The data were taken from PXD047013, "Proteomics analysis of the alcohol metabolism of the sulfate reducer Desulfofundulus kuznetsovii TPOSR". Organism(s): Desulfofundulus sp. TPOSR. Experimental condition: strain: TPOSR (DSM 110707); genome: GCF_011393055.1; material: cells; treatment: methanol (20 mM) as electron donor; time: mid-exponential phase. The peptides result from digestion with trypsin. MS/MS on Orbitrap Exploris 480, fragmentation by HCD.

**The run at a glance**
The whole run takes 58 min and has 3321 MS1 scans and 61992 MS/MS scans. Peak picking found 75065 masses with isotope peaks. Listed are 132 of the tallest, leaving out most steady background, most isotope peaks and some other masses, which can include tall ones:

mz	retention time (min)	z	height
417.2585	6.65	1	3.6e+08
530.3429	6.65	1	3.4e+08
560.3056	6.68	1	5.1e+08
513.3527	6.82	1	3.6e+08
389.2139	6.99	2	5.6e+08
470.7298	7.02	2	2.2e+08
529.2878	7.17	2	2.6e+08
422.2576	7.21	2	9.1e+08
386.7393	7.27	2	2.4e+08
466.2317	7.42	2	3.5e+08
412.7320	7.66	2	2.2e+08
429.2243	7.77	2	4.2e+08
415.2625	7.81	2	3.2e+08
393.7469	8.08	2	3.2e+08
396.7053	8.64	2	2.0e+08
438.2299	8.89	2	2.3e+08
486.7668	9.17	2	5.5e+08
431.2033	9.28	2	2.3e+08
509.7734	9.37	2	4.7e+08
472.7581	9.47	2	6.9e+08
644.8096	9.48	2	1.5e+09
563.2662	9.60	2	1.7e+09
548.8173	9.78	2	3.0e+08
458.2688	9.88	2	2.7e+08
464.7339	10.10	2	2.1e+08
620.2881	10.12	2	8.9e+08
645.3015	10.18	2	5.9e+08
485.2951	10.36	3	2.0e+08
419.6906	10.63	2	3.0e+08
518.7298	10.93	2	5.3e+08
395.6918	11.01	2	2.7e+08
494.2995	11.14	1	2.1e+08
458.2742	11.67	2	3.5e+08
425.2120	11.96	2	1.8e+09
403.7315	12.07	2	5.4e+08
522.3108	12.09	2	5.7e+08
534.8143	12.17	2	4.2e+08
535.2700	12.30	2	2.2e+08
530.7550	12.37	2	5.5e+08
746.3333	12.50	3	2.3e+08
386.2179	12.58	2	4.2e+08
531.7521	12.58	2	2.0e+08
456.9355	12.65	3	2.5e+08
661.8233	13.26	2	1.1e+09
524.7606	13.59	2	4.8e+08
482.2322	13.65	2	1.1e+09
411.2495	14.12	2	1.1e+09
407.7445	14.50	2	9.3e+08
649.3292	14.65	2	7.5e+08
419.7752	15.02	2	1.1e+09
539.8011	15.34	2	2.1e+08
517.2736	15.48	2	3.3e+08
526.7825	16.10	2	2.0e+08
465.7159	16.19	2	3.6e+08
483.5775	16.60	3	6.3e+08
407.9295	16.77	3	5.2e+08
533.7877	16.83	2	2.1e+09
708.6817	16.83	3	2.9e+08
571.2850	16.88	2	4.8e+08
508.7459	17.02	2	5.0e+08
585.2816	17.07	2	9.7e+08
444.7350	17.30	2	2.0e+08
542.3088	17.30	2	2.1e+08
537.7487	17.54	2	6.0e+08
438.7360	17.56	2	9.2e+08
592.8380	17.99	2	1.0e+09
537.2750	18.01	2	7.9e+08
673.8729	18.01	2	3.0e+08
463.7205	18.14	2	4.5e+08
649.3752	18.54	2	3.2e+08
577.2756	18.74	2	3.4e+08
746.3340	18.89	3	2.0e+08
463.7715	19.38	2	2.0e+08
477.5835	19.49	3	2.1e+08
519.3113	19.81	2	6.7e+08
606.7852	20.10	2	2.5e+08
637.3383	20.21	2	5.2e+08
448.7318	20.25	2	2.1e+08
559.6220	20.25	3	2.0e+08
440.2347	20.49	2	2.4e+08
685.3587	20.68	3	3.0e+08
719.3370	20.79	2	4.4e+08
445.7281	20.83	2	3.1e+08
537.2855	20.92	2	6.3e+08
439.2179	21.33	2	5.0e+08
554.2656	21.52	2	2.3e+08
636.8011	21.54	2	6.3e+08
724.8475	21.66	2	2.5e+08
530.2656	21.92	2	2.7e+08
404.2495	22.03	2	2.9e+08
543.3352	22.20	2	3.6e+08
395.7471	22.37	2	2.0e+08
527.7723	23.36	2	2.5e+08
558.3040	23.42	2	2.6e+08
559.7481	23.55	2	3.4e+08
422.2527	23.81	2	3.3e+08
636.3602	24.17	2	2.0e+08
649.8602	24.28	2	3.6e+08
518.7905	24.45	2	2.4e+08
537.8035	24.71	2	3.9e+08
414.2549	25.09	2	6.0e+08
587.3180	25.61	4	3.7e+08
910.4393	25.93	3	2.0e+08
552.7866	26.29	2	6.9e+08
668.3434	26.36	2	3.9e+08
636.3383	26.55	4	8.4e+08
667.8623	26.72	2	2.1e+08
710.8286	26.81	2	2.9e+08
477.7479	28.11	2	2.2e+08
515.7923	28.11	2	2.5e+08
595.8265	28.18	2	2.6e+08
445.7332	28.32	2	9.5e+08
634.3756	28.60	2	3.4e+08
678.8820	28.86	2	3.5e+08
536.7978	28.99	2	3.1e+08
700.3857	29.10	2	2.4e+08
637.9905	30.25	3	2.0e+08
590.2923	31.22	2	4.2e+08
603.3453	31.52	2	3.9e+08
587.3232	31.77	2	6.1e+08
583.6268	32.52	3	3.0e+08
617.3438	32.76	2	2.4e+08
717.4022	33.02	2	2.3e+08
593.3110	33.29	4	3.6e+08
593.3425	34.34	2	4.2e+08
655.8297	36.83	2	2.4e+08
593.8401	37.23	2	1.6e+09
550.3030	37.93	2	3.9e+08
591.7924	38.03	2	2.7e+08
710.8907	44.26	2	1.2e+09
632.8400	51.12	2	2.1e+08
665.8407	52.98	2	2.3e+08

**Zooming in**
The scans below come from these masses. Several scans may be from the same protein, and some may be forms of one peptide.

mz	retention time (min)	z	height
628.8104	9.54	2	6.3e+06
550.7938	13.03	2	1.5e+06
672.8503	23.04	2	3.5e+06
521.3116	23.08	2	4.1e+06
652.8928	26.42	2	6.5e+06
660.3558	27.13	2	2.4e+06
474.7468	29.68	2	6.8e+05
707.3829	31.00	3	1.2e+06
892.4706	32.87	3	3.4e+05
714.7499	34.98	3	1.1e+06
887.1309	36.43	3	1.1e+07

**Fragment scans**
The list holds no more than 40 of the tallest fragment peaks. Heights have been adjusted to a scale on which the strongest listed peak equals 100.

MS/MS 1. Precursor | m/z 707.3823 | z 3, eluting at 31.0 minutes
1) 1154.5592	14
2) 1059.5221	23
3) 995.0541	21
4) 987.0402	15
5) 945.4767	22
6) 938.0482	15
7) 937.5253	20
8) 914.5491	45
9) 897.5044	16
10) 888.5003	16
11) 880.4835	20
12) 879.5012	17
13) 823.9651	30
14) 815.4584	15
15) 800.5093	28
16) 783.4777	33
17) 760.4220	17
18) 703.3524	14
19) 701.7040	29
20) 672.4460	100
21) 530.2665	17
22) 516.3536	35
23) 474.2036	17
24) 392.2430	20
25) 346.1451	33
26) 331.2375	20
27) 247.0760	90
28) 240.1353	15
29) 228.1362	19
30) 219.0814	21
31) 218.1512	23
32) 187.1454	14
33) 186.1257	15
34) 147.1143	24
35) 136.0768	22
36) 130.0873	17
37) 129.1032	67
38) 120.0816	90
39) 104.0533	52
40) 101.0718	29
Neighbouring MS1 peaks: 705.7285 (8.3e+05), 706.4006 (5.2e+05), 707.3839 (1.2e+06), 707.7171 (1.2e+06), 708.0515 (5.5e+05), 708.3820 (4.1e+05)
Marked peaks:
- y1, 147.1143
- y2, 218.1512
- y3, 331.2375
- y5, 516.3536
- y7, 672.4460
- y8, 800.5093
- y9, 914.5491
- y15++, 823.9651
- y17++, 937.5253
- y18++, 995.0541
- b2, 247.0760
- b3, 346.1451
- b4, 474.2036
- b6, 703.3524
- b8, 945.4767
- b9, 1059.5221
- b9++, 530.2665
- y1-H2O, 129.1032
- y1-NH3, 130.0873
- y8-NH3, 783.4777
- y8-NH3++, 392.2430
- y15-NH3++, 815.4584
- y16-NH3++, 879.5012
- a2, 219.0814
- parent-NH3+++, 701.7040
- GK internal, 186.1257
- VQ internal, 228.1362
- Q immonium, 101.0718
- M immonium, 104.0533
- F immonium, 120.0816
Match: MDVQKTLENFNQGVGKLAK
Conf.: almost certain, 99%
Source protein: Alkylhydroperoxidase AhpD family core domain-containing protein (SAMN02745219_02381, A0A1M6INU3, Desulfofundulus thermosubterraneus)

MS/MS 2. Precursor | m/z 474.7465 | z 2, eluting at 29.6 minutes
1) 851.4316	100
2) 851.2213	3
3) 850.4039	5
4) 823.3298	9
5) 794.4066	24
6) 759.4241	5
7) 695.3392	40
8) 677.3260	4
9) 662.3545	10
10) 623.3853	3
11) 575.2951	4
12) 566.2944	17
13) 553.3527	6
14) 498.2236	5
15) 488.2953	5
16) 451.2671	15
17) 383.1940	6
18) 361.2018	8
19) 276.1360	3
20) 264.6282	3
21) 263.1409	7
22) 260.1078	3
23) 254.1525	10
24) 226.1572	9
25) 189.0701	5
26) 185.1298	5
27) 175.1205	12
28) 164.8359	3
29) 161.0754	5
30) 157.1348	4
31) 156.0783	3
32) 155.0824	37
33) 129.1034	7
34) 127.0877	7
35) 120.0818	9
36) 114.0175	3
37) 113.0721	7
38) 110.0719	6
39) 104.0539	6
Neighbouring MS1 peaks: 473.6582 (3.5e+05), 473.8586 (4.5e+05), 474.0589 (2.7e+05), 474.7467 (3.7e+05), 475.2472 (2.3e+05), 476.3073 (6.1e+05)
Marked peaks:
- y1, 175.1205
- y3, 451.2671
- y4, 566.2944
- y6, 794.4066
- y7, 851.4316
- b2, 155.0824
- b4, 383.1940
- b5, 498.2236
- a2, 127.0877
Match: PGIDDIYR
Conf.: almost certain, 98%
Source protein: a variant or close relative of Lon protease (lon, A0A1M6FKV4, Desulfofundulus thermosubterraneus)

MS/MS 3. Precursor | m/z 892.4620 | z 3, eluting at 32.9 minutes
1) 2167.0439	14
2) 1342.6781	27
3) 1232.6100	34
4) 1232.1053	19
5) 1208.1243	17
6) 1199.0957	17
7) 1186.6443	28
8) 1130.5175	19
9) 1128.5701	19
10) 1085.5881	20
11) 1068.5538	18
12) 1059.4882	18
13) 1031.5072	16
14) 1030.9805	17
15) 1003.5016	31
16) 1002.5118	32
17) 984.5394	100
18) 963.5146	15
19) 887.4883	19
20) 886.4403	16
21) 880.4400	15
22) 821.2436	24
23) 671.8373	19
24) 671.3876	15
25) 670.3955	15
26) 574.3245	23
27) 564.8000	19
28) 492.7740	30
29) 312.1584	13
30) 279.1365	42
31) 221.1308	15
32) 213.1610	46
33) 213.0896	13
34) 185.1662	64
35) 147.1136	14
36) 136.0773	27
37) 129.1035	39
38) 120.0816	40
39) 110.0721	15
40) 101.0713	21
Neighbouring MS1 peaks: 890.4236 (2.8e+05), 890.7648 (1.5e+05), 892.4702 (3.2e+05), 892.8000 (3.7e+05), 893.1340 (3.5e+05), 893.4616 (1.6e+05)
Marked peaks:
- y1, 147.1136
- y5, 574.3245
- y8, 887.4883
- y9, 984.5394
- y9++, 492.7740
- y10, 1085.5881
- y11, 1186.6443
- y18++, 1003.5016
- y22++, 1232.1053
- b2, 213.1610
- b6, 670.3955
- b10, 1128.5701
- b10++, 564.8000
- b12, 1342.6781
- b12++, 671.8373
- y1-H2O, 129.1035
- y10-NH3, 1068.5538
- b9-H2O, 963.5146
- b16-NH3++, 886.4403
- a2, 185.1662
- PD internal, 213.0896
- PDV internal, 312.1584
- F immonium, 120.0816
- y22++ isotope, 1232.6100
Match: VLAETRPDVM[+15.9949]VDFTTPDVVAENIK
Conf.: highly likely, 90%
Source protein: 4-hydroxy-tetrahydrodipicolinate reductase (dapB, A0A1M6B6A5, Desulfofundulus thermosubterraneus)

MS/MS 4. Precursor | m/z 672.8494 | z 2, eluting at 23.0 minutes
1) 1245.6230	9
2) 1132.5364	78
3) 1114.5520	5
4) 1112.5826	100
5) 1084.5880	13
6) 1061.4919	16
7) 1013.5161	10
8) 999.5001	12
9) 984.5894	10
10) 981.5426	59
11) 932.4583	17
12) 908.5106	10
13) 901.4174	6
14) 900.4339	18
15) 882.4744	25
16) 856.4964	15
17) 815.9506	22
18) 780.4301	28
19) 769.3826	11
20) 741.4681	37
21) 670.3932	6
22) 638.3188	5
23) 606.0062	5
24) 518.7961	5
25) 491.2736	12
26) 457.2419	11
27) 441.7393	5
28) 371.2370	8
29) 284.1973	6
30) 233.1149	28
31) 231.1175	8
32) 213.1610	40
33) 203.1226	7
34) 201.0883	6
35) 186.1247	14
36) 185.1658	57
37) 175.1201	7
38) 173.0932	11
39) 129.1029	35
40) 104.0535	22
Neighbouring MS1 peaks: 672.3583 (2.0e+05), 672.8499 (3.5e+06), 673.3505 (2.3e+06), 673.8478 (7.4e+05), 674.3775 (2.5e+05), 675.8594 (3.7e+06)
Marked peaks:
- y2, 233.1149
- y8, 932.4583
- y9, 1061.4919
- y10, 1132.5364
- y11, 1245.6230
- b2, 213.1610
- b3, 284.1973
- b6, 670.3932
- b8, 882.4744
- b8++, 441.7393
- b9, 981.5426
- b9++, 491.2736
- b10, 1112.5826
- a2, 185.1658
- a10, 1084.5880
- AE-CO internal, 173.0932
- AE internal, 201.0883
- VM-CO internal, 203.1226
- VM internal, 231.1175
- M immonium, 104.0535
Match: VLAETRPDVMVD
Conf.: almost certain, 99%
Source protein: 4-hydroxy-tetrahydrodipicolinate reductase (dapB, A0A1M6B6A5, Desulfofundulus thermosubterraneus)

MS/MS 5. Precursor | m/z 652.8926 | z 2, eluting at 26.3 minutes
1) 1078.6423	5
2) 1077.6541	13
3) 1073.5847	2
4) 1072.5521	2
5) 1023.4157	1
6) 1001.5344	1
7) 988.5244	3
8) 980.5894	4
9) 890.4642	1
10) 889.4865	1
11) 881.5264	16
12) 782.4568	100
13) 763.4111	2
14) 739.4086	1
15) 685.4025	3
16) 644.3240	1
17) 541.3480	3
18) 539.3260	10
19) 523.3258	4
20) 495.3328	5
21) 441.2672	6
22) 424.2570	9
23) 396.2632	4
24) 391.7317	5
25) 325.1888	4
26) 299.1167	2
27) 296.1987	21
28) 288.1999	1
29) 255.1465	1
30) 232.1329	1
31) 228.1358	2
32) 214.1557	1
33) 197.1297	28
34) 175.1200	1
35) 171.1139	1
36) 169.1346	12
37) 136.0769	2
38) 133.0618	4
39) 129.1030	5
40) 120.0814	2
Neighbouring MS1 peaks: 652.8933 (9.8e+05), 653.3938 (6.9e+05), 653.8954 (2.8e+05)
Marked peaks:
- y1, 175.1200
- y5, 541.3480
- y7, 685.4025
- y8, 782.4568
- y8++, 391.7317
- y9, 881.5264
- y9++, 441.2672
- y10, 980.5894
- y11, 1077.6541
- y11++, 539.3260
- b3, 228.1358
- b4, 325.1888
- b5, 424.2570
- b6, 523.3258
- a5, 396.2632
- a6, 495.3328
- VP-CO internal, 169.1346
- VP internal, 197.1297
- VPV internal, 296.1987
Match: AGVPVVPGSPGVLR
Conf.: almost certain, 99%
Source protein: Biotin carboxylase (SAMN02745219_01776, A0A1M6GLE0, Desulfofundulus thermosubterraneus)

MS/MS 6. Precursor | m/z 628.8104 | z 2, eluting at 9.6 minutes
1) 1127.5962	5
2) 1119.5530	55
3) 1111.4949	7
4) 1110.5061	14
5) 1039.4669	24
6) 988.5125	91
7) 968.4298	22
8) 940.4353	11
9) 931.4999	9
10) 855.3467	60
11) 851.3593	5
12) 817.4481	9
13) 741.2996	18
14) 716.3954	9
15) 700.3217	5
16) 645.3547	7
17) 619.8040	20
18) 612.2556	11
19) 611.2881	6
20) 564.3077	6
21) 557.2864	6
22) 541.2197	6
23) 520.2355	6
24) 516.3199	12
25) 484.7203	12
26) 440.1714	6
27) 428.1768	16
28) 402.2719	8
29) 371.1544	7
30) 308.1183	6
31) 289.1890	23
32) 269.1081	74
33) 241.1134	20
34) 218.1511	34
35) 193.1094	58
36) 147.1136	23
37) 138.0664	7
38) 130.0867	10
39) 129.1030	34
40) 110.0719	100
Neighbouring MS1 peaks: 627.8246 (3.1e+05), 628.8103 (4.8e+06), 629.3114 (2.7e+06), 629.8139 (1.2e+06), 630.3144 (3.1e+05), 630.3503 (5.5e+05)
Marked peaks:
- y1, 147.1136
- y2, 218.1511
- y3, 289.1890
- y4, 402.2719
- y5, 516.3199
- y6, 645.3547
- y7, 716.3954
- y8, 817.4481
- y9, 931.4999
- y10, 988.5125
- y11, 1119.5530
- b2, 269.1081
- b4, 440.1714
- b5, 541.2197
- b6, 612.2556
- b7, 741.2996
- b7++, 371.1544
- b8, 855.3467
- b8++, 428.1768
- b9, 968.4298
- b9++, 484.7203
- b10, 1039.4669
- b10++, 520.2355
- b11, 1110.5061
- y1-H2O, 129.1030
- y1-NH3, 130.0867
- b3-H2O, 308.1183
- a2, 241.1134
- a9, 940.4353
- parent-H2O++, 619.8040
- H immonium, 110.0719
Match: HMGNTAENIAAK
Conf.: almost certain, 99%
Source protein: Acetyl-CoA acetyltransferase (SAMN02745219_02855, A0A1M6KEG7, Desulfofundulus thermosubterraneus)

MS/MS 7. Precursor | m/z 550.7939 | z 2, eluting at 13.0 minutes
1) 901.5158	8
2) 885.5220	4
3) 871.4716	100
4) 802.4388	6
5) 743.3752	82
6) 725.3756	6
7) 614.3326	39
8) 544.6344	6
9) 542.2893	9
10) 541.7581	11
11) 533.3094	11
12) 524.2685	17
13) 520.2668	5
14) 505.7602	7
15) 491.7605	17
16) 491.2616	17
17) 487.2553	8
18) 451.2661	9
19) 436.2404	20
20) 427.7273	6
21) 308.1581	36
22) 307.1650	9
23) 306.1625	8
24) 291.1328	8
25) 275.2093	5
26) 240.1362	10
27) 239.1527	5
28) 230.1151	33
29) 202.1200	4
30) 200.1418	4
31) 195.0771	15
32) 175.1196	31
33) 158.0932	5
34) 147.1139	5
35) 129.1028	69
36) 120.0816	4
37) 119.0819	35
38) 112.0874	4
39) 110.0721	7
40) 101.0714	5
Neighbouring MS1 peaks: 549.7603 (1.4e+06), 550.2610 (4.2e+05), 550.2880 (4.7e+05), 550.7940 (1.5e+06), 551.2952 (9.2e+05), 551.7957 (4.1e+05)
Marked peaks:
- y1, 175.1196
- y3, 451.2661
- y4, 614.3326
- y5, 743.3752
- y6, 871.4716
- y6++, 436.2404
- b2, 230.1151
- b4, 487.2553
- y1-NH3, 158.0932
- y6-NH3++, 427.7273
- y7-H2O++, 491.2616
- y7-NH3++, 491.7605
- a2, 202.1200
- Q immonium, 101.0714
- R-NH3 immonium, 112.0874
Match: TQKEYYLR
Conf.: almost certain, 99%
Source protein: Lon protease (lon, A0A1M6FKV4, Desulfofundulus thermosubterraneus)

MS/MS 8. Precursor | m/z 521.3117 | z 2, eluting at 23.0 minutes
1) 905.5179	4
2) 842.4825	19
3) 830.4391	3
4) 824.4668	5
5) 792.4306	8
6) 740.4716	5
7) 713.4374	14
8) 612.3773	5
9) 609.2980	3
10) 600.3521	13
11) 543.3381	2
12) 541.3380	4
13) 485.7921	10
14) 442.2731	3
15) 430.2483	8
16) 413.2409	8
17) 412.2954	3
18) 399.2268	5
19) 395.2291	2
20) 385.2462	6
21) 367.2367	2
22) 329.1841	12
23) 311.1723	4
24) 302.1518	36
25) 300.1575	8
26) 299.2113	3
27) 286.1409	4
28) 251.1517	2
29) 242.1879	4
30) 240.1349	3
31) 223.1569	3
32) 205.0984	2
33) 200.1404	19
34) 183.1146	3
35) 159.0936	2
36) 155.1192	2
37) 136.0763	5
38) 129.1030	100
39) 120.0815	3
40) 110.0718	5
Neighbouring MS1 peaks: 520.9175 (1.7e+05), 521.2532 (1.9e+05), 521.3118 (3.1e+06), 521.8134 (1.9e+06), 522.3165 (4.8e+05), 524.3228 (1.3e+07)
Marked peaks:
- y1, 205.0984
- y2, 302.1518
- y3, 430.2483
- y4, 543.3381
- y5, 600.3521
- y6, 713.4374
- y7, 842.4825
- y8++, 485.7921
- b2, 200.1404
- b3, 329.1841
- b4, 442.2731
- b6, 612.3773
- b7, 740.4716
- y7-H2O, 824.4668
- b2-NH3, 183.1146
- b3-H2O, 311.1723
- LK internal, 242.1879
- GLK internal, 299.2113
- ELG internal, 300.1575
- LGLK internal, 412.2954
- ELGL internal, 413.2409
- W immonium, 159.0936
Match: AKELGLKPW
Conf.: almost certain, 99%
Source protein: Acetyl-CoA acetyltransferase (SAMN02745219_02855, A0A1M6KEG7, Desulfofundulus thermosubterraneus)

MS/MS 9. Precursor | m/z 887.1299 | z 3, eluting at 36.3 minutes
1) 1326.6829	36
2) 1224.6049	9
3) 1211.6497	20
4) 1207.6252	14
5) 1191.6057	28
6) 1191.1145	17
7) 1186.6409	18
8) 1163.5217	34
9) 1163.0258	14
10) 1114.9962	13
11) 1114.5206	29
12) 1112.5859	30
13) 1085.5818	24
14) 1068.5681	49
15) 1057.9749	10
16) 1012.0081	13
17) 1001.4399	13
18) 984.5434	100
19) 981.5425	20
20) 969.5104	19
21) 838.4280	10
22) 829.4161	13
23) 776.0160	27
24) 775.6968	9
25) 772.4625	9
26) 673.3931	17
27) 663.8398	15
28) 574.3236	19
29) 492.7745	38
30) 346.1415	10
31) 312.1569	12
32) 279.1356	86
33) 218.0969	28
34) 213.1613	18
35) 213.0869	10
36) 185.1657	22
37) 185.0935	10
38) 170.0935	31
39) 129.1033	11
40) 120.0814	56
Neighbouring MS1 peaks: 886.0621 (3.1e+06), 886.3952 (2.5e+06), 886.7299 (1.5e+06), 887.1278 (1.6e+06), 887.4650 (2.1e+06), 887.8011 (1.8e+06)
Relative to scan 3, the neutral mass is about 16.00 Da lighter. The peaks in common include that scan's b2, y5, y9, y9++, y10 and y11. Shifted by that mass, divided by the ion's charge: that scan's b10 to 1112.5859, b12 to 1326.6829, b12++ to 663.8398.
Marked peaks:
- y5, 574.3236
- y6, 673.3931
- y7, 772.4625
- y9, 984.5434
- y9++, 492.7745
- y10, 1085.5818
- y11, 1186.6409
- b2, 213.1613
- b9, 981.5425
- b10, 1112.5859
- b11, 1211.6497
- b12, 1326.6829
- b12++, 663.8398
- b15++, 838.4280
- y1-H2O, 129.1033
- y10-NH3, 1068.5681
- b15-H2O++, 829.4161
- b22-H2O++, 1191.6057
- a2, 185.1657
- PD-CO internal, 185.0935
- PD internal, 213.0869
- PDV internal, 312.1569
- F immonium, 120.0814
Match: VLAETRPDVMVDFTTPDVVAENIK
Conf.: highly likely, 90%
Source protein: 4-hydroxy-tetrahydrodipicolinate reductase (dapB, A0A1M6B6A5, Desulfofundulus thermosubterraneus)

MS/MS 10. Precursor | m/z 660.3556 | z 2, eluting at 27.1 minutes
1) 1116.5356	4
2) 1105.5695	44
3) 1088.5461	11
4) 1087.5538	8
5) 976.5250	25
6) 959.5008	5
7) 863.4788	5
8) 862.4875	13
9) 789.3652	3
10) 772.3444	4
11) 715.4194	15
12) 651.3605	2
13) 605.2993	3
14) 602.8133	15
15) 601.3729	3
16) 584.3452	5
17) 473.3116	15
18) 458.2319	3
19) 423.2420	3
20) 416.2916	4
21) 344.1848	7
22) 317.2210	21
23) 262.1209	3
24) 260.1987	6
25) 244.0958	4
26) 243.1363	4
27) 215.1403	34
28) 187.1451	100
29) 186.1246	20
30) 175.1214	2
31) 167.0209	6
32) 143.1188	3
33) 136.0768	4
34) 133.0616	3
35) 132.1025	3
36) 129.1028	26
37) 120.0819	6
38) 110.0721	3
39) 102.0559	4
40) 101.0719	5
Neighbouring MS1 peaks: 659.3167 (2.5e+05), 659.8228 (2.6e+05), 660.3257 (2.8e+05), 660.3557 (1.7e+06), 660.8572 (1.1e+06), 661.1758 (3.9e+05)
Marked peaks:
- y1, 132.1025
- y2, 260.1987
- y3, 317.2210
- y4, 416.2916
- y5, 473.3116
- y6, 601.3729
- y7, 715.4194
- y8, 862.4875
- y9, 976.5250
- y10, 1105.5695
- b2, 215.1403
- b3, 344.1848
- b4, 458.2319
- b5, 605.2993
- y6-NH3, 584.3452
- y9-NH3, 959.5008
- y10-H2O, 1087.5538
- y10-NH3, 1088.5461
- a2, 187.1451
- parent-H2O++, 651.3605
- GK internal, 186.1246
- LE internal, 243.1363
- EN internal, 244.0958
- NF internal, 262.1209
- Q immonium, 101.0719
- E immonium, 102.0559
- F immonium, 120.0819
Match: TLENFNQGVGKL
Conf.: almost certain, 99%
Source protein: Alkylhydroperoxidase AhpD family core domain-containing protein (SAMN02745219_02381, A0A1M6INU3, Desulfofundulus thermosubterraneus)

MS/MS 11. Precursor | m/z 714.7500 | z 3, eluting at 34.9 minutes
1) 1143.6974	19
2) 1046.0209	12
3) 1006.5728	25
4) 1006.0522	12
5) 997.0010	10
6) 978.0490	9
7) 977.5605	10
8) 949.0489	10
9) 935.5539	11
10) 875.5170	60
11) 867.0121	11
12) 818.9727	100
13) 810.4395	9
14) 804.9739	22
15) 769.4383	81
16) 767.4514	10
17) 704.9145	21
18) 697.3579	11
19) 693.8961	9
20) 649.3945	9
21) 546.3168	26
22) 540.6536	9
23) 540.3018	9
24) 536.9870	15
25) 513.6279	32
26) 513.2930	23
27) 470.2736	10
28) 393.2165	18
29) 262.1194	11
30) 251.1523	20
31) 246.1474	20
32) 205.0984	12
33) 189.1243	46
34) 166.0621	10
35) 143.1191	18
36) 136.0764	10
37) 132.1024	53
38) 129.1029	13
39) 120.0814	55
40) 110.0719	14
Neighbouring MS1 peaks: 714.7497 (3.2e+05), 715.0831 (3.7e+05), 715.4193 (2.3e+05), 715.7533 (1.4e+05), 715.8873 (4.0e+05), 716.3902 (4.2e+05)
Marked peaks:
- y1, 132.1024
- y2, 189.1243
- y3, 246.1474
- y4, 393.2165
- b2, 251.1523
- b11, 1143.6974
- b13++, 704.9145
- b14++, 769.4383
- b15++, 818.9727
- b16++, 875.5170
- b17++, 949.0489
- b18++, 977.5605
- y19-NH3++, 1006.5728
- b16-NH3++, 867.0121
- FG internal, 205.0984
- FGG internal, 262.1194
- H immonium, 110.0719
- F immonium, 120.0814
Match: IHSVRLPGLVAHQEVIFGGL
Conf.: highly likely, 90%
Source protein: 4-hydroxy-tetrahydrodipicolinate reductase (dapB, A0A1M6B6A5, Desulfofundulus thermosubterraneus)

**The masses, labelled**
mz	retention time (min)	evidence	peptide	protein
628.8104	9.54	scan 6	HMGNTAENIAAK	Acetyl-CoA acetyltransferase (A0A1M6KEG7)
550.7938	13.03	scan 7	TQKEYYLR	lon
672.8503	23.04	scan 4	VLAETRPDVMVD	dapB
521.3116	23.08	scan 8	AKELGLKPW	Acetyl-CoA acetyltransferase (A0A1M6KEG7)
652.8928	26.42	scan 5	AGVPVVPGSPGVLR	Biotin carboxylase (A0A1M6GLE0)
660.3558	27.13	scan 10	TLENFNQGVGKL	Alkylhydroperoxidase AhpD family core domain-containing protein (A0A1M6INU3)
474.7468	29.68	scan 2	PGIDDIYR	a variant or close relative of lon
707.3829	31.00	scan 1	MDVQKTLENFNQGVGKLAK	Alkylhydroperoxidase AhpD family core domain-containing protein (A0A1M6INU3)
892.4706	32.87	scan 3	VLAETRPDVM[+15.9949]VDFTTPDVVAENIK	dapB
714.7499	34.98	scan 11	IHSVRLPGLVAHQEVIFGGL	dapB
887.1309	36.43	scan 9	VLAETRPDVMVDFTTPDVVAENIK	dapB

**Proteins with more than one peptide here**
- Scans 1 and 10: 2 peptides of Alkylhydroperoxidase AhpD family core domain-containing protein (SAMN02745219_02381, A0A1M6INU3, Desulfofundulus thermosubterraneus). These scans cover residues 1-19 of its 113 residues.
- Scans 2 and 7: 2 peptides of Lon protease (lon, A0A1M6FKV4, Desulfofundulus thermosubterraneus) or of its close relatives.
- Scans 3, 4, 9 and 11: 3 peptides of 4-hydroxy-tetrahydrodipicolinate reductase (dapB, A0A1M6B6A5, Desulfofundulus thermosubterraneus). These scans cover residues 50-73 and 192-211 of its 254 residues.
- Scans 6 and 8: 2 peptides of Acetyl-CoA acetyltransferase (SAMN02745219_02855, A0A1M6KEG7, Desulfofundulus thermosubterraneus). These scans cover residues 121-132 and 229-237 of its 357 residues.